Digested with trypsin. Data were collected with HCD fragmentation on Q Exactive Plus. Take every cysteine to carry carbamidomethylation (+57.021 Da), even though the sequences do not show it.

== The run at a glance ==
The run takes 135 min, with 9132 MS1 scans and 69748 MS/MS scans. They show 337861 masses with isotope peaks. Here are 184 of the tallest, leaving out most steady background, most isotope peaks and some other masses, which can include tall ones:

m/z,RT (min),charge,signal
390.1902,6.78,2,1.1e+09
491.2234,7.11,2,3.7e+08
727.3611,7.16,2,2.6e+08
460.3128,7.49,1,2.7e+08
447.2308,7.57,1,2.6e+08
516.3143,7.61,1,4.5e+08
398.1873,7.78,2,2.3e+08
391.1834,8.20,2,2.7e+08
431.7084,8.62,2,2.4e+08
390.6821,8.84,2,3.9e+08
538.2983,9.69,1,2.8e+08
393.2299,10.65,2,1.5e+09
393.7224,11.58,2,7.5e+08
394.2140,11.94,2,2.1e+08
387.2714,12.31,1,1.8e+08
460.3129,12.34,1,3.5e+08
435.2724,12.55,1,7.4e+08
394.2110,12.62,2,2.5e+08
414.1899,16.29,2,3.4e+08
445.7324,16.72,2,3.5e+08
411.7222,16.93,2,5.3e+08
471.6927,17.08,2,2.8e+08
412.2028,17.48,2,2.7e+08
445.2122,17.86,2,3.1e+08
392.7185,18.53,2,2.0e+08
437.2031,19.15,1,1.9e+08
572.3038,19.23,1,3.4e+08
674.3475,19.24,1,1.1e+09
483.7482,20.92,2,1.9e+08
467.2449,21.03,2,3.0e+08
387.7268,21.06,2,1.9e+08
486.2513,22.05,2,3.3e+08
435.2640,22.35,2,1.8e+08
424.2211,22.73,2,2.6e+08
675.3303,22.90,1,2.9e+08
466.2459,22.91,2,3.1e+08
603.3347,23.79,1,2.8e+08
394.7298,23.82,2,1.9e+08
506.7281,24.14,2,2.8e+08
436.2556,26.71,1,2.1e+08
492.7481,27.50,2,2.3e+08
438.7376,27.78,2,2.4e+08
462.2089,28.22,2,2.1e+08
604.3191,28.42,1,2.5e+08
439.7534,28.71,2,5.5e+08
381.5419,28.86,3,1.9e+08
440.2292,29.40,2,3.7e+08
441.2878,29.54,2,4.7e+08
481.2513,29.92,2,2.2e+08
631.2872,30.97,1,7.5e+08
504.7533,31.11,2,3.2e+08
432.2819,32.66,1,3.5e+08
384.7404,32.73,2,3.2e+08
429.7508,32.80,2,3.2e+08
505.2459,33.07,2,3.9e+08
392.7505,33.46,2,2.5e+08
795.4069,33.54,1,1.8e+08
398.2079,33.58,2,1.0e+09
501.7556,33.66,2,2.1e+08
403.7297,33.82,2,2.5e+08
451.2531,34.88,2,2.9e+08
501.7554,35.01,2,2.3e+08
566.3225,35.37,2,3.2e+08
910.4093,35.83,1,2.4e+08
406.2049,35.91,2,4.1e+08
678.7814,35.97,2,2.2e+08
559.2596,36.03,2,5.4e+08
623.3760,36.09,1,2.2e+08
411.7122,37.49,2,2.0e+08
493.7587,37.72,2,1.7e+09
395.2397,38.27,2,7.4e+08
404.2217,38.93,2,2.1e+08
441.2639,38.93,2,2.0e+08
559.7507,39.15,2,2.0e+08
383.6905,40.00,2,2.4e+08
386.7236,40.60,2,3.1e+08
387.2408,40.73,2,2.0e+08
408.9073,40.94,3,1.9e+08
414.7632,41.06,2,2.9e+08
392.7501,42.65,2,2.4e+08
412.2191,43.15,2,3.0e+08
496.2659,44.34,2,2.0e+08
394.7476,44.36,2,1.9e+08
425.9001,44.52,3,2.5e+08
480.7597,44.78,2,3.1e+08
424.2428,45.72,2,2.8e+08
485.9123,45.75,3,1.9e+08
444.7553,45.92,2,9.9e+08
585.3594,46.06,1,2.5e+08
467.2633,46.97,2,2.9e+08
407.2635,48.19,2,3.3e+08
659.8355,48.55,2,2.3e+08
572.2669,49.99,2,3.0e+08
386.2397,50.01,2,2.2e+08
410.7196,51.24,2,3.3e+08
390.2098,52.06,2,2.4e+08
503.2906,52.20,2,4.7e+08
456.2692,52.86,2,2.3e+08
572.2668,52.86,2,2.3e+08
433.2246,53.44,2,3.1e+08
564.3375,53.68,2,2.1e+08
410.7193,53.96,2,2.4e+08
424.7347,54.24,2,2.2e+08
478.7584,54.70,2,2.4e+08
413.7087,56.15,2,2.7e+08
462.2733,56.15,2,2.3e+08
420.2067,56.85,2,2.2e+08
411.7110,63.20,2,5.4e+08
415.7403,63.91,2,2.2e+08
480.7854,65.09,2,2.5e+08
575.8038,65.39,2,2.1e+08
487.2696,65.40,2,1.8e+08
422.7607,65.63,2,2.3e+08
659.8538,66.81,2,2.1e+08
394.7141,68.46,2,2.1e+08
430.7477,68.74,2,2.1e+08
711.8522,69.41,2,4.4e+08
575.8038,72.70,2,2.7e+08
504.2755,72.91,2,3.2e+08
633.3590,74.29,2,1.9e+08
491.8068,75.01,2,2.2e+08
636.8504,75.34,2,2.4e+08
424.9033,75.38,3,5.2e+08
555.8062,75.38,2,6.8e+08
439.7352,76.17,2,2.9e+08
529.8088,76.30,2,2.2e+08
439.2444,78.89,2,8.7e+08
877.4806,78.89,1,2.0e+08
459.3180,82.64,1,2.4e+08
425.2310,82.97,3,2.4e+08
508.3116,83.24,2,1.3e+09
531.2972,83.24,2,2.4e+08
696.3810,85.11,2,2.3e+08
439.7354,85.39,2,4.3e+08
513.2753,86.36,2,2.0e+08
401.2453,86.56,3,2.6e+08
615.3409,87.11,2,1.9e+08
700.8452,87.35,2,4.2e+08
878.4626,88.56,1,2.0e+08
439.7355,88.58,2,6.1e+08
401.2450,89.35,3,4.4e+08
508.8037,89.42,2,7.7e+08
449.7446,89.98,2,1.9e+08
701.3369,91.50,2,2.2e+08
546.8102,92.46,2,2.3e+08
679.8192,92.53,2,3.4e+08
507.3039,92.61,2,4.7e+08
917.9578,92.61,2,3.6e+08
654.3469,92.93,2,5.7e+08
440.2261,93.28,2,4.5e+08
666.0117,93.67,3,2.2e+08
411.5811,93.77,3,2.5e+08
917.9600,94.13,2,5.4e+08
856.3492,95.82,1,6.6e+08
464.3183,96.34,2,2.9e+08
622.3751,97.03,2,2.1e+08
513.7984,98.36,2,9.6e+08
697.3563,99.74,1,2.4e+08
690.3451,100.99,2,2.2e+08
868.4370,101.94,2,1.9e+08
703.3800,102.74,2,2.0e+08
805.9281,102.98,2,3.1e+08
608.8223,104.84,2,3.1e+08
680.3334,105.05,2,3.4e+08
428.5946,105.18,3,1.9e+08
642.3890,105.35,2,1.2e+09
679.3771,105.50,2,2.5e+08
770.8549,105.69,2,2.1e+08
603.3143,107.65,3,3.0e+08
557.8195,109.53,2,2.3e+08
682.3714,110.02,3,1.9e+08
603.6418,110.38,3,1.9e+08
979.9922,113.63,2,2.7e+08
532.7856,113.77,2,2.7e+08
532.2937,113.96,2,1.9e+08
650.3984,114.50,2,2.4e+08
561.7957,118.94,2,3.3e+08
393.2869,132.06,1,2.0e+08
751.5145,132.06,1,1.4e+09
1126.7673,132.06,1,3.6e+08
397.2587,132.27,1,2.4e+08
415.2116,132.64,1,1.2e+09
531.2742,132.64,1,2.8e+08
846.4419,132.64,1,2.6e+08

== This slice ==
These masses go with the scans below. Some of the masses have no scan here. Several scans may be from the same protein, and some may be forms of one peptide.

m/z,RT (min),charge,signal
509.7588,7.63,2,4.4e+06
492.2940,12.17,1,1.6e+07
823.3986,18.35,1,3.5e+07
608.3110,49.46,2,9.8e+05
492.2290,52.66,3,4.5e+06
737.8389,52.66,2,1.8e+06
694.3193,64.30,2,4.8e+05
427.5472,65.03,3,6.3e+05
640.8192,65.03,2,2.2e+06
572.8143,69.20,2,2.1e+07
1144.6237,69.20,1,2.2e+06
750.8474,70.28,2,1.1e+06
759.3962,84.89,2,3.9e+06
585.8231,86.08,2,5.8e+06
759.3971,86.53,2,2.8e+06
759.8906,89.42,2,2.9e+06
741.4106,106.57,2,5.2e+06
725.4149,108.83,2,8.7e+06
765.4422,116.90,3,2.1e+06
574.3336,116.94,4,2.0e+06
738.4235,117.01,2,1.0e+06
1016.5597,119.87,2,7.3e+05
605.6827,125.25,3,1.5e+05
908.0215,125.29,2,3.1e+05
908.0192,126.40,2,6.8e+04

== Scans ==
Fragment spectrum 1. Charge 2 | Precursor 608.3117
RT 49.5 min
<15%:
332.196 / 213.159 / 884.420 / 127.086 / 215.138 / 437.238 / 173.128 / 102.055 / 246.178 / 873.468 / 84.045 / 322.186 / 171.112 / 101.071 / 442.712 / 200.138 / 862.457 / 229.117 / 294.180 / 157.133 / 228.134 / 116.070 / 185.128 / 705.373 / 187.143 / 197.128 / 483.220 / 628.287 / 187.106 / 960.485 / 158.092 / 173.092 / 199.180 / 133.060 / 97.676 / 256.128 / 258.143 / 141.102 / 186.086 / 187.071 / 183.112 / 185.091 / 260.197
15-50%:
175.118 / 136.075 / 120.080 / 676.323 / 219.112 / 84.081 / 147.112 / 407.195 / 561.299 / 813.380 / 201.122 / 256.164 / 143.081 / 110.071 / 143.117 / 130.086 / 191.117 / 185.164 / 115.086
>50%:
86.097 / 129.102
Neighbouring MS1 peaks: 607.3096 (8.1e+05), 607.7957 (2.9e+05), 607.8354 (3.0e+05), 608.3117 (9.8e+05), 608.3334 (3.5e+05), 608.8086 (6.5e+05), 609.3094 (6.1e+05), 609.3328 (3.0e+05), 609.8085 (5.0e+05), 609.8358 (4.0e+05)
Explained peaks:
y1: 175.118
y5: 561.299
y6: 676.323
y7: 813.380
y7^2: 407.195
y8: 884.420
y8^2: 442.712
b2: 219.112
b3: 332.196
y1-NH3: 158.092
a2: 191.117
GLS internal: 258.143
LAH internal: 322.186
imm(E-H2O): 84.045
imm(L/I): 86.097
imm(E): 102.055
imm(H): 110.071
imm(F): 120.080
First choice: AFLAHN(+0.98)GLSER (secure, 99%)

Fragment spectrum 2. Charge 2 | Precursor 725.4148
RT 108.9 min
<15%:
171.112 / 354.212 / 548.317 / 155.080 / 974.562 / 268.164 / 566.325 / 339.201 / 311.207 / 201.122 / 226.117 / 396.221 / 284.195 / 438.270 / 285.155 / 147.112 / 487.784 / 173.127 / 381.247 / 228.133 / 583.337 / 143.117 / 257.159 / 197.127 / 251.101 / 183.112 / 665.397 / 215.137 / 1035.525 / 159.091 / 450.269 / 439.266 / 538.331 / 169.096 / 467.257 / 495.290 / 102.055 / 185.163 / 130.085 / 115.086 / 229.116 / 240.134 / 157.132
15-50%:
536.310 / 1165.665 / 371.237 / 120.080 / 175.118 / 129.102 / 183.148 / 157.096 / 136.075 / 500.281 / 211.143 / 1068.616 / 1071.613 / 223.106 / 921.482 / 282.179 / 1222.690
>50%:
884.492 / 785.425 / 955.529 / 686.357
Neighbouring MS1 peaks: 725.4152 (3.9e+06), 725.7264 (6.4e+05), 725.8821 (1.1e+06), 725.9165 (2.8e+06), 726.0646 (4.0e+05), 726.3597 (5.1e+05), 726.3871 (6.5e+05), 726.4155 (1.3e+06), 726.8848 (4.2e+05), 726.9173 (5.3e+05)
Explained peaks:
y1: 175.118
y3: 371.237
y4: 500.281
y5: 686.357
y6: 785.425
y7: 884.492
y8: 955.529
y9: 1068.616
y10: 1165.665
y10^2: 583.337
y11: 1222.690
b2: 157.096
b3: 228.133
b4: 285.155
b6: 495.290
b7: 566.325
b8: 665.397
y2-NH3: 257.159
y3-NH3: 354.212
b7-H2O: 548.317
a2: 129.102
a7: 538.331
AV-CO internal: 143.117
GP internal: 155.080
AV internal: 171.112
PL-CO internal: 183.148
PV internal: 197.127
PL internal: 211.143
AGP internal: 226.117
GPL internal: 268.164
PLA internal: 282.179
LAV internal: 284.195
AGPL internal: 339.201
PLAV internal: 381.247
imm(E): 102.055
imm(W): 159.091
First choice: VGAGPLAVVWEPVR (secure, 99%)

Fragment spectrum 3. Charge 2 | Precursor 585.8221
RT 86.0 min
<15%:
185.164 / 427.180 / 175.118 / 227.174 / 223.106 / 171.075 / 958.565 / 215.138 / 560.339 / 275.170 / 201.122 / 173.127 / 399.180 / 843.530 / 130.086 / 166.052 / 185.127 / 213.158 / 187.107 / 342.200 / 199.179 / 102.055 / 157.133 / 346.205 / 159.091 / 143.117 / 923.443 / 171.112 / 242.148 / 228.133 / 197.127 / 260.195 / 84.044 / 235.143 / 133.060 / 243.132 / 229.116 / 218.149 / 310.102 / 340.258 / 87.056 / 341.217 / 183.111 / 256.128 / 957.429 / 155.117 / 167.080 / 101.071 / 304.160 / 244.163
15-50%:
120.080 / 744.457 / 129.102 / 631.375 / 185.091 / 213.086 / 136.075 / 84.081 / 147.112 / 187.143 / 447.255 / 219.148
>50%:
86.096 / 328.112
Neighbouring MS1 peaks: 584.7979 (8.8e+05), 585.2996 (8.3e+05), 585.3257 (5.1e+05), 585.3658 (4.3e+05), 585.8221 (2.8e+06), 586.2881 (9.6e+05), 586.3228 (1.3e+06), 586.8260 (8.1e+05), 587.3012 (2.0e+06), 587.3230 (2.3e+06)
Explained peaks:
y1: 147.112
y2: 218.149
y3: 275.170
y4: 346.205
y5: 447.255
y6: 560.339
y7: 631.375
y8: 744.457
y9: 843.530
b2: 213.086
b3: 328.112
b4: 427.180
y1-H2O: 129.102
y1-NH3: 130.086
y2-NH3: 201.122
b3-H2O: 310.102
a2: 185.091
IA-CO internal: 157.133
IA internal: 185.127
VI-CO internal: 185.164
IT-CO internal: 187.143
IT-H2O internal: 197.127
VI internal: 213.158
IT internal: 215.138
imm(K-NH3): 84.081
imm(L/I): 86.096
First choice: (+26.02)-DADVIAITAGAK (probable, 85%) / something else (outside chance, 15%)

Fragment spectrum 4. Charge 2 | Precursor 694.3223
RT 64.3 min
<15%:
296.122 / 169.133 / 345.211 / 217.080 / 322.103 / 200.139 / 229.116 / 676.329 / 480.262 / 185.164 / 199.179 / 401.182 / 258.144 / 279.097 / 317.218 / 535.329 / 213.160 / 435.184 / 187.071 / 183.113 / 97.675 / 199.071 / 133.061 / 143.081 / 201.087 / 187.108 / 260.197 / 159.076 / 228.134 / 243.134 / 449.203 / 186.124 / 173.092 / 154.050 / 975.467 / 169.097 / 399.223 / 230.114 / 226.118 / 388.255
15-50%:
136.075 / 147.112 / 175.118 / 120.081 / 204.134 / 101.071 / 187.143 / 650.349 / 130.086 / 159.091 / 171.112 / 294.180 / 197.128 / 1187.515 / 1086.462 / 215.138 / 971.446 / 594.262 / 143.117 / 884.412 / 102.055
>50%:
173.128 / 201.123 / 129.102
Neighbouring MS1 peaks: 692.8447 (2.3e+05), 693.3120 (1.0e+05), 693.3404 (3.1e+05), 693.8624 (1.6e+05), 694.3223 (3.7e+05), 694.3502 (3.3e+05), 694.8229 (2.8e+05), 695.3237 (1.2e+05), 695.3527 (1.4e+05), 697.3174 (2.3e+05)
Explained peaks:
y1: 147.112
y2: 204.134
y3: 317.218
y4: 388.255
y5: 535.329
y6: 650.349
y8: 884.412
y9: 971.446
y10: 1086.462
y11: 1187.515
y11^2: 594.262
b2: 201.123
y1-H2O: 129.102
y1-NH3: 130.086
y2-H2O: 186.124
y2-NH3: 187.108
b2-H2O: 183.113
a2: 173.128
SM(+31.99)A internal: 322.103
imm(F): 120.081
First choice: TVTDSM(+31.99)ADFALGK (probable, 85%) / something else (outside chance, 15%)

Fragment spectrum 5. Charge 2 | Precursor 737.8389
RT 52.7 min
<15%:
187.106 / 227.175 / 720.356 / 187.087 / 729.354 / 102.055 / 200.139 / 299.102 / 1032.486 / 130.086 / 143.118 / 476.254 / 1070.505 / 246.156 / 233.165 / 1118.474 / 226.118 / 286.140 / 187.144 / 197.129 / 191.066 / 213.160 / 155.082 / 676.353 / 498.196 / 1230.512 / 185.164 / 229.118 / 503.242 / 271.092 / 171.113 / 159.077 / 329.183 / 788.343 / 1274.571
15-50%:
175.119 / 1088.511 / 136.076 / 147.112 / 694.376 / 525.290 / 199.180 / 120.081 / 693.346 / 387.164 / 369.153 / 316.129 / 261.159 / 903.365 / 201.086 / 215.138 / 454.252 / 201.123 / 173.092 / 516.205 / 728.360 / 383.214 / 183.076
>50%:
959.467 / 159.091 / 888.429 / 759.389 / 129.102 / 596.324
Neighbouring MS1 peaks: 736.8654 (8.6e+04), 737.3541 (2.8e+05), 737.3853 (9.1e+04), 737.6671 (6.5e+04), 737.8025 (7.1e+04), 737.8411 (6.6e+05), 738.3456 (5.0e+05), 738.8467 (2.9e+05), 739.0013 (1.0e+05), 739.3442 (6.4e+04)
Explained peaks:
y1: 175.119
y2: 246.156
y3: 383.214
y4: 454.252
y5: 525.290
y6: 596.324
y7: 759.389
y8: 888.429
y9: 959.467
y10: 1088.511
b2: 201.086
b3: 387.164
b4: 516.205
y10-H2O: 1070.505
b2-H2O: 183.076
b3-H2O: 369.153
b4-H2O: 498.196
a1: 102.055
a2: 173.092
WE internal: 316.129
imm(Y): 136.076
imm(W): 159.091
First choice: EAWEAEYAAAHAR (secure, 99%)

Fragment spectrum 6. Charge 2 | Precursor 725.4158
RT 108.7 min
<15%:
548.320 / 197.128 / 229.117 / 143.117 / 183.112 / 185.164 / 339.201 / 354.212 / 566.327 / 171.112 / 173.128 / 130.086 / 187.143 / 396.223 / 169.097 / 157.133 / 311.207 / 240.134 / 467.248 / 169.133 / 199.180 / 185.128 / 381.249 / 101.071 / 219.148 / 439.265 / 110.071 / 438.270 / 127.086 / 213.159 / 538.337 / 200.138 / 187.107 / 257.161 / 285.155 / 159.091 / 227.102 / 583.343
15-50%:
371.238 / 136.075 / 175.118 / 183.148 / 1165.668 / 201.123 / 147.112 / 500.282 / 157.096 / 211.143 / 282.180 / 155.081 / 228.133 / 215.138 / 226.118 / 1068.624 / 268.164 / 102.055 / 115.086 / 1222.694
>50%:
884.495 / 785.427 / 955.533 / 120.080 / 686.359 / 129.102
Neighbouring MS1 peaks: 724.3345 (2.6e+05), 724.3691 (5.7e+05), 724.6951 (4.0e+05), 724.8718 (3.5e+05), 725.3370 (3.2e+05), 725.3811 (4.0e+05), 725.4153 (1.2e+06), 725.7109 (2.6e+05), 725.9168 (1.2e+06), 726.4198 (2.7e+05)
Same precursor as scan 2 and at about the same time. The peaks in common include that scan's y5, y6, y7, y8, y9, y10, y10^2 and y11.
Explained peaks:
y1: 175.118
y3: 371.238
y4: 500.282
y5: 686.359
y6: 785.427
y7: 884.495
y8: 955.533
y9: 1068.624
y10: 1165.668
y10^2: 583.343
y11: 1222.694
b2: 157.096
b3: 228.133
b4: 285.155
b7: 566.327
y2-NH3: 257.161
y3-NH3: 354.212
b7-H2O: 548.320
a2: 129.102
a3: 200.138
a7: 538.337
GP-CO internal: 127.086
AV-CO internal: 143.117
GP internal: 155.081
LA-CO internal: 157.133
PV-CO internal: 169.133
AV internal: 171.112
PL-CO internal: 183.148
LA internal: 185.128
PV internal: 197.128
PL internal: 211.143
AGP internal: 226.118
EP internal: 227.102
GPL internal: 268.164
PLA internal: 282.180
AGPL internal: 339.201
PLAV internal: 381.249
imm(E): 102.055
imm(W): 159.091
First choice: VGAGPLAVVWEPVR (secure, 99%)

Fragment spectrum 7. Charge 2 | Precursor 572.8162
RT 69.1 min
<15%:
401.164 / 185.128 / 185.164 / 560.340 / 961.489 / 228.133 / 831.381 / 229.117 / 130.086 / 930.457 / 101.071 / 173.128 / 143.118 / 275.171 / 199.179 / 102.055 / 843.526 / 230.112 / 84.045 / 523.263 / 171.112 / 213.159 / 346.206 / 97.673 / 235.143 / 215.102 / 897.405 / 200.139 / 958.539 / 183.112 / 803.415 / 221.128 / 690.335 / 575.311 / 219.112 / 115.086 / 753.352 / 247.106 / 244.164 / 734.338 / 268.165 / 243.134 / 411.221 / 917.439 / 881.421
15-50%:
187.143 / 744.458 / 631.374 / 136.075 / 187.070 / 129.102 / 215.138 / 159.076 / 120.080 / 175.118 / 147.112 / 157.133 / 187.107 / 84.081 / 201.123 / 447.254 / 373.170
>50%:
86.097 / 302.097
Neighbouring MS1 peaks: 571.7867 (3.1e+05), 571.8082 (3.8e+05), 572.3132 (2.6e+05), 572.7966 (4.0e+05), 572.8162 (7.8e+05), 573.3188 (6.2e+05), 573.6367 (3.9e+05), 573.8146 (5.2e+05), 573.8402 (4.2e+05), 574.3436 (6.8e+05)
Compared with scan 3, this peptide measures about 26.01 Da lighter. Recurring here: that scan's y1, y3, y4, y5, y6, y7, y8 and y9. Shifted by that mass: scan 3's b2 to 187.070, b3 to 302.097, b4 to 401.164.
Explained peaks:
y1: 147.112
y3: 275.171
y4: 346.206
y5: 447.254
y6: 560.340
y7: 631.374
y8: 744.458
y9: 843.526
b2: 187.070
b3: 302.097
b4: 401.164
y1-H2O: 129.102
y1-NH3: 130.086
y2-H2O: 200.139
y2-NH3: 201.123
a2: 159.076
a4: 373.170
IA-CO internal: 157.133
IA internal: 185.128
VI-CO internal: 185.164
DV-CO internal: 187.107
IT-CO internal: 187.143
VI internal: 213.159
DV internal: 215.102
IT internal: 215.138
TAG internal: 230.112
imm(K-NH3): 84.081
imm(L/I): 86.097
First choice: DADVIAITAGAK (secure, 99%)

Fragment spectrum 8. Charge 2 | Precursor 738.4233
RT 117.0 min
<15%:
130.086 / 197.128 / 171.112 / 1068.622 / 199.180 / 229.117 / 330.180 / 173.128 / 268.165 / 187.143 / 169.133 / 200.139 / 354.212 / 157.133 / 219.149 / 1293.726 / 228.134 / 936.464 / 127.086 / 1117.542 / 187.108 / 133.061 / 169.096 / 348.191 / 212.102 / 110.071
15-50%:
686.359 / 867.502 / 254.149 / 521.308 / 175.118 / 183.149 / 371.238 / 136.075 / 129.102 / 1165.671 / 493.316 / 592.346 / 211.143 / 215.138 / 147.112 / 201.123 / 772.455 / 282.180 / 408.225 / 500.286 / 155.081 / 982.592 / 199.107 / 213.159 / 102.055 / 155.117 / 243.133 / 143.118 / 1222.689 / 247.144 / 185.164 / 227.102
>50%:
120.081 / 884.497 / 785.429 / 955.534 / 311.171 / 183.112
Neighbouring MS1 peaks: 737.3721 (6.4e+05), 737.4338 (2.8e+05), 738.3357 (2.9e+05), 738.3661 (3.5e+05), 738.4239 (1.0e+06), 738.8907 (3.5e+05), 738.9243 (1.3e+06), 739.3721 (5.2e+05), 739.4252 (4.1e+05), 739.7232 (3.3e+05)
Relative to scan 6, the neutral mass is about 26.02 Da heavier. Shared peaks include that scan's y4, y5, y6, y7, y8, y9, y10 and y11. Shifted by that mass: that scan's b2 to 183.112, b3 to 254.149, b4 to 311.171, b7 to 592.346.
Explained peaks:
y1: 175.118
y3: 371.238
y4: 500.286
y5: 686.359
y6: 785.429
y7: 884.497
y8: 955.534
y9: 1068.622
y10: 1165.671
y11: 1222.689
y12: 1293.726
b2: 183.112
b3: 254.149
b4: 311.171
b5: 408.225
b6: 521.308
b7: 592.346
y3-NH3: 354.212
a2: 155.117
a6: 493.316
GP-CO internal: 127.086
AV-CO internal: 143.118
GP internal: 155.081
PV-CO internal: 169.133
AV internal: 171.112
PL-CO internal: 183.149
PV internal: 197.128
EP-CO internal: 199.107
PL internal: 211.143
EP internal: 227.102
GPL internal: 268.165
PLA internal: 282.180
imm(E): 102.055
First choice: (+26.02)-VGAGPLAVVWEPVR (probable, 90%)

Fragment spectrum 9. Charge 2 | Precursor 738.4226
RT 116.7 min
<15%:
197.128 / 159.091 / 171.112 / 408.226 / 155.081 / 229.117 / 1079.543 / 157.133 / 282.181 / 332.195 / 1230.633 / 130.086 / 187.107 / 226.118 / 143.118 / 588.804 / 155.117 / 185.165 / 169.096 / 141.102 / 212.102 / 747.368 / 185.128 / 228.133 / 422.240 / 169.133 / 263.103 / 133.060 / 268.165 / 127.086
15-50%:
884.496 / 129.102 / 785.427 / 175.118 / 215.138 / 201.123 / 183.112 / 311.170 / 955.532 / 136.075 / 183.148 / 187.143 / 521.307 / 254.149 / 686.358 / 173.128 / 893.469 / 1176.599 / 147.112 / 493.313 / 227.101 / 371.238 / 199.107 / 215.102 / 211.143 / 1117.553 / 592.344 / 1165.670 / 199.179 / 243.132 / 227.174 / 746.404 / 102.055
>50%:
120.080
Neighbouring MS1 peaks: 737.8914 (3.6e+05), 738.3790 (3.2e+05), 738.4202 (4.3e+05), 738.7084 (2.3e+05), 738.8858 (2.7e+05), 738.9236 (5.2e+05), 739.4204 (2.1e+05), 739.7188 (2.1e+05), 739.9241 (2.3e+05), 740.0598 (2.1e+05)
Same precursor as scan 8 and at about the same time. Recurring here: scan 8's b7, y1, y3, y5, y6, y7, y8 and y10.
Explained peaks:
y1: 175.118
y3: 371.238
y5: 686.358
y6: 785.427
y7: 884.496
y8: 955.532
y10: 1165.670
b2: 183.112
b3: 254.149
b4: 311.170
b5: 408.226
b6: 521.307
b7: 592.344
a2: 155.117
a6: 493.313
AGP internal: 226.118
GPL internal: 268.165
PLA internal: 282.181
imm(E): 102.055
imm(W): 159.091
First choice: (+26.02)-VGAGPLAVVWEPVR (probable, 90%)

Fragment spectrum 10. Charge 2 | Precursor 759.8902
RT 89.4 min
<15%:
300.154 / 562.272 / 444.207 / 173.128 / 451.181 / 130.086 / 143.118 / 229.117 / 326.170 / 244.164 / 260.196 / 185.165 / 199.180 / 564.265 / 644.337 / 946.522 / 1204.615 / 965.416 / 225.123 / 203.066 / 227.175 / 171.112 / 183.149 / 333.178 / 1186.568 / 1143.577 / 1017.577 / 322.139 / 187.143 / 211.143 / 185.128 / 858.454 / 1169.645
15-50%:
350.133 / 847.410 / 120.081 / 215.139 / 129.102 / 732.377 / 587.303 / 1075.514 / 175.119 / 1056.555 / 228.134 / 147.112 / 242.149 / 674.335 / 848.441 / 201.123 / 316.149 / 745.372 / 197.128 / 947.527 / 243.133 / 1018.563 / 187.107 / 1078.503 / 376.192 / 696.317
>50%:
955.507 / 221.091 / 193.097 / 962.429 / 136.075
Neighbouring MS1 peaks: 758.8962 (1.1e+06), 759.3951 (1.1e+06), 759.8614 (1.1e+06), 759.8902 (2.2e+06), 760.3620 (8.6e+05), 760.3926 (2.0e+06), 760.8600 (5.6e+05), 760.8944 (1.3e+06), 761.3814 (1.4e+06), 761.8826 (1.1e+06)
Explained peaks:
y1: 147.112
y2: 260.196
y5: 587.303
y6: 674.335
y7: 745.372
y8: 858.454
y9: 955.507
y10: 1056.555
y11: 1169.645
b2: 221.091
b3: 350.133
b5: 564.265
y1-H2O: 129.102
y1-NH3: 130.086
a2: 193.097
a3: 322.139
imm(Y): 136.075
First choice: GYEITPLASPN(+0.98)DIK (probable, 95%)

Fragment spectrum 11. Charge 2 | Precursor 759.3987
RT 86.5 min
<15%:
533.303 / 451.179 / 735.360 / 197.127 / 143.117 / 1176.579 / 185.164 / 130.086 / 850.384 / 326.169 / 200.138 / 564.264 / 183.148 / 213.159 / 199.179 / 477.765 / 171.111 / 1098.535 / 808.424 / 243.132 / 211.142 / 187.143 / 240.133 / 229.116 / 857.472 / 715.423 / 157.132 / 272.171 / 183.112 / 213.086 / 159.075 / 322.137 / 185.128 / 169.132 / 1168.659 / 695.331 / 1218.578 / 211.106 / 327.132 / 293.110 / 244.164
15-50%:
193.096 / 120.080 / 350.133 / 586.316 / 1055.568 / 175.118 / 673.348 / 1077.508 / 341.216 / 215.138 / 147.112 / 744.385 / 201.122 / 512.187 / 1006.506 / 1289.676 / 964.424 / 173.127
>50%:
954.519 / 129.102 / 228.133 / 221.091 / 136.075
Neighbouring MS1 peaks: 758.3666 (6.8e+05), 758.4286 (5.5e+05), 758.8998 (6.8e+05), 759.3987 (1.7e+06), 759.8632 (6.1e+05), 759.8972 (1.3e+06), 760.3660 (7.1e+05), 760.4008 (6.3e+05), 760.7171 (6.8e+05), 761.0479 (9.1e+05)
Against scan 10, this peptide measures about 0.98 Da lighter. Shared peaks include scan 10's b2, b3, b5 and y1. Moved by the same mass: scan 10's y5 to 586.316, y6 to 673.348, y7 to 744.385, y8 to 857.472, y9 to 954.519.
Explained peaks:
y1: 147.112
y5: 586.316
y6: 673.348
y7: 744.385
y8: 857.472
y9: 954.519
y9^2: 477.765
y10: 1055.568
y11: 1168.659
b2: 221.091
b3: 350.133
b5: 564.264
y1-H2O: 129.102
y1-NH3: 130.086
a2: 193.096
a3: 322.137
LA-CO internal: 157.132
AS internal: 159.075
PL-CO internal: 183.148
LA internal: 185.128
IT-CO internal: 187.143
IT-H2O internal: 197.127
DI-CO internal: 201.122
PL internal: 211.142
IT internal: 215.138
DI internal: 229.116
EI internal: 243.132
YE internal: 293.110
imm(Y): 136.075
First choice: GYEITPLASPNDIK (secure, 99%)

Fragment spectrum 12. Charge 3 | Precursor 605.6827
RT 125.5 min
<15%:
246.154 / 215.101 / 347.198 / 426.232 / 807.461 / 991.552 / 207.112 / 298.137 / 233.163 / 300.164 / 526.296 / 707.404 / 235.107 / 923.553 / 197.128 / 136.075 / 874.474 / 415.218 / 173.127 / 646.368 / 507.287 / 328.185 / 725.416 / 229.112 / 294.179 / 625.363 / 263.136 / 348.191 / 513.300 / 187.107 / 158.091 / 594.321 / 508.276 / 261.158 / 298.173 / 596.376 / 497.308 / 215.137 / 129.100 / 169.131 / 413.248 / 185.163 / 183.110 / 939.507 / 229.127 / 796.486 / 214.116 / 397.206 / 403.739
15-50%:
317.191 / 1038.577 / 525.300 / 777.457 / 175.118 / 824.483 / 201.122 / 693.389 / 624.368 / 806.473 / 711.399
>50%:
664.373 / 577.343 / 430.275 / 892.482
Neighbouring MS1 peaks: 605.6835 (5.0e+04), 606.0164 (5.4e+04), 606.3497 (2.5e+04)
Explained peaks:
y1: 175.118
y2: 246.154
y3: 317.191
y4: 430.275
y5: 577.343
y6: 664.373
y7: 777.457
y8: 892.482
y9: 991.552
b2: 197.128
b3: 298.173
b5: 525.300
b6: 624.368
b7: 711.399
b8: 824.483
b9: 923.553
b10: 1038.577
y1-NH3: 158.091
y2-NH3: 229.127
y3-NH3: 300.164
y4-NH3: 413.248
y6-H2O: 646.368
y8-H2O: 874.474
b5-H2O: 507.287
b5-NH3: 508.276
b7-H2O: 693.389
b8-H2O: 806.473
b8-NH3: 807.461
a2: 169.131
a5: 497.308
a6: 596.376
a8: 796.486
SL-CO internal: 173.127
SL-H2O internal: 183.110
VS internal: 187.107
SL internal: 201.122
SF-CO internal: 207.112
NV internal: 214.116
VD internal: 215.101
TI internal: 215.137
FI-CO internal: 233.163
SF internal: 235.107
FI internal: 261.158
LVD internal: 328.185
LSF internal: 348.191
SLVD internal: 415.218
PTIN internal: 426.232
First choice: VPTINVSLVDLSFIAAR (secure, 99%)

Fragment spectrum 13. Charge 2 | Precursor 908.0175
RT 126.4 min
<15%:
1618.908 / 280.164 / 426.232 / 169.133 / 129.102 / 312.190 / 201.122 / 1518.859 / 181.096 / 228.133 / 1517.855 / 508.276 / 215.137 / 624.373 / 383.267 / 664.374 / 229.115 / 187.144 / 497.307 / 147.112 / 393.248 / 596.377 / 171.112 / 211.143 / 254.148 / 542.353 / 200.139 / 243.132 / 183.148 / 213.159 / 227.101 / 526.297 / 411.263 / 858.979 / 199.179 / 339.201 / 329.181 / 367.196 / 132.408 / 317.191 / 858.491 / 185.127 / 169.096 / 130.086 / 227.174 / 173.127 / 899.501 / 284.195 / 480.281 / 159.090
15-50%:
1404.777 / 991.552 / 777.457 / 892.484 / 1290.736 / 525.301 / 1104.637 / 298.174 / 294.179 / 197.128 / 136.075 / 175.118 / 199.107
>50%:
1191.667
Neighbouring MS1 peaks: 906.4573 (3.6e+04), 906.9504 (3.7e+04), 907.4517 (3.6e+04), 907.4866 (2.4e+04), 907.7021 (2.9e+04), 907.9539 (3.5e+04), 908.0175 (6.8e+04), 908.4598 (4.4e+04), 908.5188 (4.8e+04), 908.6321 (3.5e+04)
The same neutral mass as scan 12, at another charge. The peaks in common include that scan's b5, b6, y1, y3, y6, y7, y8 and y9.
Explained peaks:
y1: 175.118
y3: 317.191
y6: 664.374
y7: 777.457
y8: 892.484
y9: 991.552
y10: 1104.637
y11: 1191.667
y12: 1290.736
y13: 1404.777
y14: 1517.855
y15: 1618.908
y16^2: 858.491
b2: 197.128
b3: 298.174
b4: 411.263
b5: 525.301
b6: 624.373
b3-H2O: 280.164
b4-H2O: 393.248
b5-NH3: 508.276
a2: 169.133
a4: 383.267
a5: 497.307
a6: 596.377
precursor-NH3^2: 899.501
PT-CO internal: 171.112
SL-CO internal: 173.127
PT-H2O internal: 181.096
IA internal: 185.127
TI-CO internal: 187.144
PT internal: 199.107
IN-CO internal: 200.139
SL internal: 201.122
LV internal: 213.159
TI internal: 215.137
IN internal: 228.133
DL internal: 229.115
PTI-H2O internal: 294.179
PTI internal: 312.190
TIN internal: 329.181
PTIN internal: 426.232
y14 13C: 1518.859
First choice: VPTINVSLVDLSFIAAR (probable, 90%)

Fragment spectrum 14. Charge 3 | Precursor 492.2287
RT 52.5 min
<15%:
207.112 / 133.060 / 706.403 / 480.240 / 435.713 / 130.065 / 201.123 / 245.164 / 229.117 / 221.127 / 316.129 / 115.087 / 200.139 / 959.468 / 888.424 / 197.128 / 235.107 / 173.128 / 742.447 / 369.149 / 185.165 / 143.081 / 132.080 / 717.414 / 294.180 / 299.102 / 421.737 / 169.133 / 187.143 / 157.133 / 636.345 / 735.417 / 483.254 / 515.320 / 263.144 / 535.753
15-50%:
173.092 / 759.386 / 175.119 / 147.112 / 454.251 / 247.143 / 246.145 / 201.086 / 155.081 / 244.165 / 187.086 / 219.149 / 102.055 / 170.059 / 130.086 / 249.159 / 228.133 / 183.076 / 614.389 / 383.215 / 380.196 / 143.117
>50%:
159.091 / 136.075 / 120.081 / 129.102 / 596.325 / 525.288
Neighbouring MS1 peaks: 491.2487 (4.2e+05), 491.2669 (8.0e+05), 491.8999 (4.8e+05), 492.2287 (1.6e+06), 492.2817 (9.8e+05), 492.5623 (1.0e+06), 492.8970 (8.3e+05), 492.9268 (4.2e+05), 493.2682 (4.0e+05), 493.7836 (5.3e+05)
Same neutral mass as scan 5, in a different charge state and at about the same time. The peaks in common include that scan's y1, y3, y4, y5, y6, y7, y8 and y9.
Explained peaks:
y1: 175.119
y3: 383.215
y4: 454.251
y5: 525.288
y5^2: 263.144
y6: 596.325
y7: 759.386
y7^2: 380.196
y8: 888.424
y9: 959.468
y9^2: 480.240
b2: 201.086
y8-H2O^2: 435.713
y10-H2O^2: 535.753
b2-H2O: 183.076
a1: 102.055
a2: 173.092
AA-CO internal: 115.087
AA internal: 143.081
YA-CO internal: 207.112
YA internal: 235.107
WE internal: 316.129
imm(Y): 136.075
imm(W): 159.091
First choice: EAWEAEYAAAHAR (secure, 99%)

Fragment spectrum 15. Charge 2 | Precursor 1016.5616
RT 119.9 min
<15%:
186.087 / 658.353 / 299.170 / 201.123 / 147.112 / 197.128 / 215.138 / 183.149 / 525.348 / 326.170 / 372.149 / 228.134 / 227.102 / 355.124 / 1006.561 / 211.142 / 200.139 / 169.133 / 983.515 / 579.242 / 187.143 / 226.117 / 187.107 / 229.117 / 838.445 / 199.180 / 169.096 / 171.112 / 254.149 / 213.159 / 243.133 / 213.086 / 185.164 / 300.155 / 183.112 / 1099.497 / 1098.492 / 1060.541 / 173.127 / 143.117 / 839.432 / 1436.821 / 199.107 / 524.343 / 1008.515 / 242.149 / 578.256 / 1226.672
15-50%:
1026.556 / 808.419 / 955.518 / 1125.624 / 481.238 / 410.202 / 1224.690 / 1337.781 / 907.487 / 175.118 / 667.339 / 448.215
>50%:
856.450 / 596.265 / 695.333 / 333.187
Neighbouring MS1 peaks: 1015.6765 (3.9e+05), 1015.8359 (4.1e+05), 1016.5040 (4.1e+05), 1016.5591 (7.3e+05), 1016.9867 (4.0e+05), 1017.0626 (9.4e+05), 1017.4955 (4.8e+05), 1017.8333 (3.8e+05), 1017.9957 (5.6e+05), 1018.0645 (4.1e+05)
Explained peaks:
y1: 175.118
y3: 333.187
y4: 448.215
y6: 658.353
y8: 856.450
y9: 955.518
y10: 1026.556
y11: 1125.624
y12: 1224.690
y13: 1337.781
b4: 410.202
b5: 481.238
b6: 596.265
b7: 695.333
b8: 808.419
b9: 907.487
b10: 1006.561
y8-H2O: 838.445
y8-NH3: 839.432
b6-H2O: 578.256
b6-NH3: 579.242
a2: 197.128
a3: 254.149
a7: 667.339
LG-CO internal: 143.117
LG internal: 171.112
PI-CO internal: 183.149
VI-CO internal: 185.164
GQ internal: 186.087
PT internal: 199.107
ID-CO internal: 201.123
PI internal: 211.142
VI internal: 213.159
ID internal: 229.117
LGQ internal: 299.170
PID internal: 326.170
GQAD internal: 372.149
First choice: (-17.03)-QLGQADVIVVAVPTPIDSAR (secure, 99%)

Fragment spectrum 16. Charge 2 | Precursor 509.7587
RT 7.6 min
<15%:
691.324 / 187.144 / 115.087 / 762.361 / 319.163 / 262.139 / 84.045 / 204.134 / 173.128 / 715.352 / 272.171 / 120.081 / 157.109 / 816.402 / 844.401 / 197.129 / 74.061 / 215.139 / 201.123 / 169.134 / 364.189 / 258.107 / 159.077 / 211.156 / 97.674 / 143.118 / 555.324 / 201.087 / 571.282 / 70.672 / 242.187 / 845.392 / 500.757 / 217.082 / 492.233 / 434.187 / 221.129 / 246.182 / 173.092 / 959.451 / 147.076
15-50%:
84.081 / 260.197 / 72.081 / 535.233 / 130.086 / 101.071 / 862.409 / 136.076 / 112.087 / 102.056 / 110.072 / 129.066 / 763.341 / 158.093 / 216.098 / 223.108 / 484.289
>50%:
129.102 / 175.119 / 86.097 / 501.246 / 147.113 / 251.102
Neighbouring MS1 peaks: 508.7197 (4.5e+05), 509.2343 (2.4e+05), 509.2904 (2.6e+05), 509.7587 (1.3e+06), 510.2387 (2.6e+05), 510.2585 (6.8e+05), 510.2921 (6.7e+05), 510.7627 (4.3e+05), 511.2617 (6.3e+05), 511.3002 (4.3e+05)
Explained peaks:
y1: 175.119
y4: 535.233
y6: 763.341
y7: 862.409
b4: 484.289
b5: 555.324
b6: 715.352
b7: 844.401
y1-H2O: 157.109
y1-NH3: 158.093
a7: 816.402
precursor-H2O^2: 500.757
precursor-NH3^2: 501.246
imm(V): 72.081
imm(E-H2O): 84.045
imm(E): 102.056
imm(R-NH3): 112.087
First choice: RVVEACER (secure, 99%)

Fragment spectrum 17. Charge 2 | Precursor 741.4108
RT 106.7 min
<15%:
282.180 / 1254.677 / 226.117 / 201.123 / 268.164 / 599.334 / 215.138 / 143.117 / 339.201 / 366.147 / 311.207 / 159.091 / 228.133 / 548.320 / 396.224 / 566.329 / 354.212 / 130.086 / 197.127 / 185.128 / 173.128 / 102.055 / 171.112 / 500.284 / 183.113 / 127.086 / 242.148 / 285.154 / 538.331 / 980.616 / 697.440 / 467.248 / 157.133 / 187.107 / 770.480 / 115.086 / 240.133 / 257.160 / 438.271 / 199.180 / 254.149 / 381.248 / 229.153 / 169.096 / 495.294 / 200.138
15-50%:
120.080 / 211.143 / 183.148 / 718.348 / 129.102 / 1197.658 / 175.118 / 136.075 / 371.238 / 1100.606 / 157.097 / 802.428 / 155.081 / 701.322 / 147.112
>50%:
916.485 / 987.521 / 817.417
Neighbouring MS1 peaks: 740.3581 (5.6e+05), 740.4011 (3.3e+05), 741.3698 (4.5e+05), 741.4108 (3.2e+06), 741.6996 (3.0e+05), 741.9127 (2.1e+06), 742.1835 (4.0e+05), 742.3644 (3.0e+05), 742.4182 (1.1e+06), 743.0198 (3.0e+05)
Compared with scan 6, the neutral mass is about 31.99 Da heavier. Shared peaks include scan 6's b2, b3, b4, b7, y1, y3 and y4. Moved by the same mass: scan 6's y5 to 718.348, y6 to 817.417, y7 to 916.485, y8 to 987.521, y9 to 1100.606.
Explained peaks:
y1: 175.118
y3: 371.238
y4: 500.284
y5: 718.348
y6: 817.417
y7: 916.485
y8: 987.521
y9: 1100.606
y10: 1197.658
y10^2: 599.334
y11: 1254.677
b2: 157.097
b3: 228.133
b4: 285.154
b6: 495.294
b7: 566.329
y2-NH3: 257.160
y3-NH3: 354.212
y5-NH3: 701.322
b7-H2O: 548.320
a2: 129.102
a3: 200.138
a7: 538.331
GP-CO internal: 127.086
AV-CO internal: 143.117
GP internal: 155.081
LA-CO internal: 157.133
AV internal: 171.112
PL-CO internal: 183.148
LA internal: 185.128
PV internal: 197.127
PL internal: 211.143
AGP internal: 226.117
GPL internal: 268.164
PLA internal: 282.180
AGPL internal: 339.201
PLAV internal: 381.248
imm(E): 102.055
imm(W): 159.091
First choice: VGAGPLAVVW(+31.99)EPVR (probable, 90%)

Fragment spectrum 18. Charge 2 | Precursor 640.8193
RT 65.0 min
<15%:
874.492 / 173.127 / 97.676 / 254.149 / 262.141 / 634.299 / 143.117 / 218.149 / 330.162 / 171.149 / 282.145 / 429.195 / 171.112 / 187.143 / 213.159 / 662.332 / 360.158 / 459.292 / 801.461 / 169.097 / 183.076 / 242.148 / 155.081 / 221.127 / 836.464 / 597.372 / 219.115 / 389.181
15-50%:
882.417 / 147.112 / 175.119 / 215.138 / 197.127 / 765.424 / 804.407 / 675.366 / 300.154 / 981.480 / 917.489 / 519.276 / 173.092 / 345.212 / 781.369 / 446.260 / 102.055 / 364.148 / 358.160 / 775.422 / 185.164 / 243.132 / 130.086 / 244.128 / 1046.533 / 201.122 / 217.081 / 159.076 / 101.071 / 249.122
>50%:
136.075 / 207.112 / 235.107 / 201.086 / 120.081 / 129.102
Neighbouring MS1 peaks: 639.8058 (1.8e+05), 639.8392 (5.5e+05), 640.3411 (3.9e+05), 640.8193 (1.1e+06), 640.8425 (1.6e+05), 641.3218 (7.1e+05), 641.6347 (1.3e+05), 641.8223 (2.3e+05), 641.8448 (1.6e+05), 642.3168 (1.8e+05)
Explained peaks:
y1: 147.112
y2: 218.149
y4: 459.292
y6: 675.366
y7: 804.407
y8: 917.489
y9: 1046.533
b2: 235.107
b3: 364.148
y1-H2O: 129.102
y1-NH3: 130.086
y2-NH3: 201.122
a2: 207.112
imm(Q): 101.071
imm(E): 102.055
imm(Y): 136.075
First choice: AYELESELQAK (probable, 90%)

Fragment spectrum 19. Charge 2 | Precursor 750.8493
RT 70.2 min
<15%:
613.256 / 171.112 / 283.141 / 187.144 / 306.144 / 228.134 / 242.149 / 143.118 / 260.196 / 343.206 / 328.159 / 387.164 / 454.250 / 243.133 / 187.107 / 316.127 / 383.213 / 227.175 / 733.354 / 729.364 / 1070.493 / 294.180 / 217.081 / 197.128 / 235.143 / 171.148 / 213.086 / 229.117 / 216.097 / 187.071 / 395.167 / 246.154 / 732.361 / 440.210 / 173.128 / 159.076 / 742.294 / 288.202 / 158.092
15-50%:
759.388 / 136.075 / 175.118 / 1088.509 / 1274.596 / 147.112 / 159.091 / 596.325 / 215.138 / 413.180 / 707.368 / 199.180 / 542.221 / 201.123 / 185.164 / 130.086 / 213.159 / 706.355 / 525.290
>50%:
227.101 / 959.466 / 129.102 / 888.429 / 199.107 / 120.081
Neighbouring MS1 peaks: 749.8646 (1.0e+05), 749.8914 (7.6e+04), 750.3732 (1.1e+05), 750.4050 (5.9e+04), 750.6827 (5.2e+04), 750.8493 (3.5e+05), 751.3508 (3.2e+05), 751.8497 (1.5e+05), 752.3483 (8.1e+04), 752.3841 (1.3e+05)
Relative to scan 14, the neutral mass is about 26.02 Da heavier. Recurring here: scan 14's y1, y3, y4, y5, y6, y7, y8 and y9. Moved by the same mass: that scan's b2 to 227.101.
Explained peaks:
y1: 175.118
y2: 246.154
y3: 383.213
y4: 454.250
y5: 525.290
y6: 596.325
y7: 759.388
y8: 888.429
y9: 959.466
y10: 1088.509
y11: 1274.596
b2: 227.101
b3: 413.180
b4: 542.221
b5: 613.256
b6: 742.294
y1-NH3: 158.092
y10-H2O: 1070.493
b3-H2O: 395.167
a2: 199.107
YAA internal: 306.144
WE internal: 316.127
AWE internal: 387.164
imm(Y): 136.075
imm(W): 159.091
First choice: (+26.02)-EAWEAEYAAAHAR (probable, 90%)

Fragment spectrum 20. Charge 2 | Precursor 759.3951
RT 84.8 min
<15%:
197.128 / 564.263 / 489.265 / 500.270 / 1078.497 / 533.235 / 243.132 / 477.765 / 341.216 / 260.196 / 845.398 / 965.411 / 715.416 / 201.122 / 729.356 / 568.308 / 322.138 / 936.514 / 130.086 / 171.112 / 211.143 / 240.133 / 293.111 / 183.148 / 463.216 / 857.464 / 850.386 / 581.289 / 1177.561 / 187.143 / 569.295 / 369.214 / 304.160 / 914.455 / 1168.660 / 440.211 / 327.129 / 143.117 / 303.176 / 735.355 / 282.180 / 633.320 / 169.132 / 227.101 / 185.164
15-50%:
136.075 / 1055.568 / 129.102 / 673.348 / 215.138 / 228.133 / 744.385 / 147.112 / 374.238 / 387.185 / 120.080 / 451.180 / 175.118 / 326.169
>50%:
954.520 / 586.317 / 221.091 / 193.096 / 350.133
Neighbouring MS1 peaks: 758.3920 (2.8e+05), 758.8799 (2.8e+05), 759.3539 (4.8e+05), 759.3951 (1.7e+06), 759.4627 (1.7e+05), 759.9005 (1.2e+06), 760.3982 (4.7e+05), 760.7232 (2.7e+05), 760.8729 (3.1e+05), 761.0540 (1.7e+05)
The same precursor as scan 11, but 2 min earlier. Shared peaks include scan 11's y5, y6, y7, y8, y9, y9^2, y10 and y11.
Explained peaks:
y1: 147.112
y2: 260.196
y4: 489.265
y5: 586.317
y6: 673.348
y7: 744.385
y8: 857.464
y9: 954.520
y9^2: 477.765
y10: 1055.568
y11: 1168.660
b2: 221.091
b3: 350.133
b4: 463.216
b5: 564.263
y1-H2O: 129.102
y1-NH3: 130.086
y5-H2O: 568.308
y5-NH3: 569.295
y9-H2O: 936.514
b9-H2O: 914.455
a2: 193.096
a3: 322.138
PL-CO internal: 183.148
IT-CO internal: 187.143
IT-H2O internal: 197.128
PL internal: 211.143
IT internal: 215.138
EI internal: 243.132
PLA internal: 282.180
YE internal: 293.111
PND internal: 327.129
PLAS internal: 369.214
PNDI internal: 440.211
imm(Y): 136.075
First choice: GYEITPLASPNDIK (secure, 99%)

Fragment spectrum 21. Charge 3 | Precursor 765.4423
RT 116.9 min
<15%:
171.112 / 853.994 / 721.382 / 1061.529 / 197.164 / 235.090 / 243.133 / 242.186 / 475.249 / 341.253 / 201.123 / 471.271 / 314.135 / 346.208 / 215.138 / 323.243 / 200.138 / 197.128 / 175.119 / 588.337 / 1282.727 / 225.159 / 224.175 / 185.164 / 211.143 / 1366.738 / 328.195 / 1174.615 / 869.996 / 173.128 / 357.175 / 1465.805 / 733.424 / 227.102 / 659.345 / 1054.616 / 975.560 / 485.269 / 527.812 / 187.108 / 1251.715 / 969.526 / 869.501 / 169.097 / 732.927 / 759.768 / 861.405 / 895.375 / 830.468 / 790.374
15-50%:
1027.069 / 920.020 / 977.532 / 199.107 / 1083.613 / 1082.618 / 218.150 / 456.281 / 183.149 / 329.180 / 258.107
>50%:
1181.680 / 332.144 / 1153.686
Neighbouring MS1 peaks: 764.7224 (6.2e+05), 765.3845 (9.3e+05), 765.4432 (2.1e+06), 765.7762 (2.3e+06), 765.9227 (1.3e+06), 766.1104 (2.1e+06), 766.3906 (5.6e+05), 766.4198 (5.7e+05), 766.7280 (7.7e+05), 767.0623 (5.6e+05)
Explained peaks:
y2: 218.150
y3: 346.208
y4: 475.249
y5: 588.337
y7: 830.468
y11: 1282.727
y14^2: 869.501
y15^2: 920.020
y16^2: 977.532
y17^2: 1027.069
y18^2: 1083.613
b2: 242.186
b3: 341.253
b4: 456.281
b12^2: 732.927
b14^2: 853.994
y2-H2O: 200.138
y2-NH3: 201.123
y3-H2O: 328.195
y3-NH3: 329.180
b2-H2O: 224.175
b2-NH3: 225.159
b3-H2O: 323.243
precursor-NH3^3: 759.768
b12^2 13C: 733.424
y14^2 13C: 869.996
First choice: KLVDTWLRPLLEIEIEQAK (secure, 99%)

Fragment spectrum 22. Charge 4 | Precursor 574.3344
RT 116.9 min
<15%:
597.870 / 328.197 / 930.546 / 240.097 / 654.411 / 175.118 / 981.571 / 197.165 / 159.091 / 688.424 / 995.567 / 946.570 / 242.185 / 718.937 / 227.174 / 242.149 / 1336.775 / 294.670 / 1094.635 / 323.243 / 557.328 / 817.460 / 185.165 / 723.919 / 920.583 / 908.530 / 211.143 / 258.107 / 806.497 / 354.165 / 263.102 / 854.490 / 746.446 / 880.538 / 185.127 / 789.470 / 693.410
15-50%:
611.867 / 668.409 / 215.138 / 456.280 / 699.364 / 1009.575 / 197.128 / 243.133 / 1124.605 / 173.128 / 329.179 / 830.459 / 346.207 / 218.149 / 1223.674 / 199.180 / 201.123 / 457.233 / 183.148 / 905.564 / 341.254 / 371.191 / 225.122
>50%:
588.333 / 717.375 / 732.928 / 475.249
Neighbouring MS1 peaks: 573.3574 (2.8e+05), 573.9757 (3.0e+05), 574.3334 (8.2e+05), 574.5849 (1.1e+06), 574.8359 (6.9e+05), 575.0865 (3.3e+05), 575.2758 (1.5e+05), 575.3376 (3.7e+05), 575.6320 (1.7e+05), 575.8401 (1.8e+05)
Same neutral mass as scan 21, in a different charge state and at about the same time. Shared peaks include scan 21's b3, b4, b12^2, y2, y3, y4, y5 and y7.
Explained peaks:
y2: 218.149
y3: 346.207
y4: 475.249
y5: 588.333
y5^2: 294.670
y6: 717.375
y7: 830.459
b2: 242.185
b3: 341.254
b4: 456.280
b5: 557.328
b10^2: 611.867
b11^2: 668.409
b12^2: 732.928
b13^2: 789.470
y2-NH3: 201.123
y3-H2O: 328.197
y3-NH3: 329.179
y6-H2O: 699.364
b3-H2O: 323.243
b8-NH3: 995.567
b12-H2O^2: 723.919
PL-CO internal: 183.148
LL-CO internal: 199.180
PL internal: 211.143
LE-CO internal: 215.138
LE-H2O internal: 225.122
LL internal: 227.174
EQ-H2O internal: 240.097
LE internal: 243.133
EQ internal: 258.107
IEQ internal: 371.191
imm(W): 159.091
First choice: KLVDTWLRPLLEIEIEQAK (secure, 99%)

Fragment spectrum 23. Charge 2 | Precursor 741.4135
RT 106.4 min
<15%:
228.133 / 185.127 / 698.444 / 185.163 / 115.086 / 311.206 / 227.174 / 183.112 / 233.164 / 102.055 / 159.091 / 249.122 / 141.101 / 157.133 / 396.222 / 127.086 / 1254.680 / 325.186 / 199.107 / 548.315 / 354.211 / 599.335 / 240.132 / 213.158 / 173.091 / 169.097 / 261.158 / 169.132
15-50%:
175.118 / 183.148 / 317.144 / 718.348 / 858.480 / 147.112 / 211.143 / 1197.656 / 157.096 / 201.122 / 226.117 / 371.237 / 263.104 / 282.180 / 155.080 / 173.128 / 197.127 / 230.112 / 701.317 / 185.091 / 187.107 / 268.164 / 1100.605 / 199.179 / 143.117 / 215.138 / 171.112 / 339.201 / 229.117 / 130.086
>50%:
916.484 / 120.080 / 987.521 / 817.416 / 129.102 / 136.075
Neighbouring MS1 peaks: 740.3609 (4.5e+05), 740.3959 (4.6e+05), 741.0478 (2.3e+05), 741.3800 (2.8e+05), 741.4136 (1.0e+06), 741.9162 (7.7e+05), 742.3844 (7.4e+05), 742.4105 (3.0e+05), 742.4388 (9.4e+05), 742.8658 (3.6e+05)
The same precursor as scan 17 and at about the same time. Recurring here: that scan's y5, y6, y7, y8, y9, y10, y10^2 and y11.
Explained peaks:
y1: 175.118
y3: 371.237
y5: 718.348
y6: 817.416
y7: 916.484
y8: 987.521
y9: 1100.605
y10: 1197.656
y10^2: 599.335
y11: 1254.680
b2: 157.096
b3: 228.133
y3-NH3: 354.211
y5-NH3: 701.317
b7-H2O: 548.315
a2: 129.102
AGP internal: 226.117
GPL internal: 268.164
PLA internal: 282.180
AGPL internal: 339.201
imm(E): 102.055
imm(W): 159.091
First choice: VGAGPLAVVW(+31.99)EPVR (probable, 90%)

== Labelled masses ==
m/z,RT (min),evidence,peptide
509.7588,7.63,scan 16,RVVEACER
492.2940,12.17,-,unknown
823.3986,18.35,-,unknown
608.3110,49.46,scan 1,AFLAHN(+0.98)GLSER
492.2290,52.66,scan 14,EAWEAEYAAAHAR
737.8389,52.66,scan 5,EAWEAEYAAAHAR
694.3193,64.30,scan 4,TVTDSM(+31.99)ADFALGK
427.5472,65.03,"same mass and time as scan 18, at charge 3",AYELESELQAK
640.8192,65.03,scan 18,AYELESELQAK
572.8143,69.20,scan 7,DADVIAITAGAK
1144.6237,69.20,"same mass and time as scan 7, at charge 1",DADVIAITAGAK
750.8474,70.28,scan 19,(+26.02)-EAWEAEYAAAHAR
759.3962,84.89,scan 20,GYEITPLASPNDIK
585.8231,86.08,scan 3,(+26.02)-DADVIAITAGAK
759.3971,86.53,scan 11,GYEITPLASPNDIK
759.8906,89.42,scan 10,GYEITPLASPN(+0.98)DIK
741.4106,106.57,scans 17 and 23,VGAGPLAVVW(+31.99)EPVR
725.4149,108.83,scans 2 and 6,VGAGPLAVVWEPVR
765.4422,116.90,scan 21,KLVDTWLRPLLEIEIEQAK
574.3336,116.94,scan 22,KLVDTWLRPLLEIEIEQAK
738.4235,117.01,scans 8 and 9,(+26.02)-VGAGPLAVVWEPVR
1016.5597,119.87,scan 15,(-17.03)-QLGQADVIVVAVPTPIDSAR
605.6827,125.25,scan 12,VPTINVSLVDLSFIAAR
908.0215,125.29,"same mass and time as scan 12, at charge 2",VPTINVSLVDLSFIAAR
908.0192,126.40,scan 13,VPTINVSLVDLSFIAAR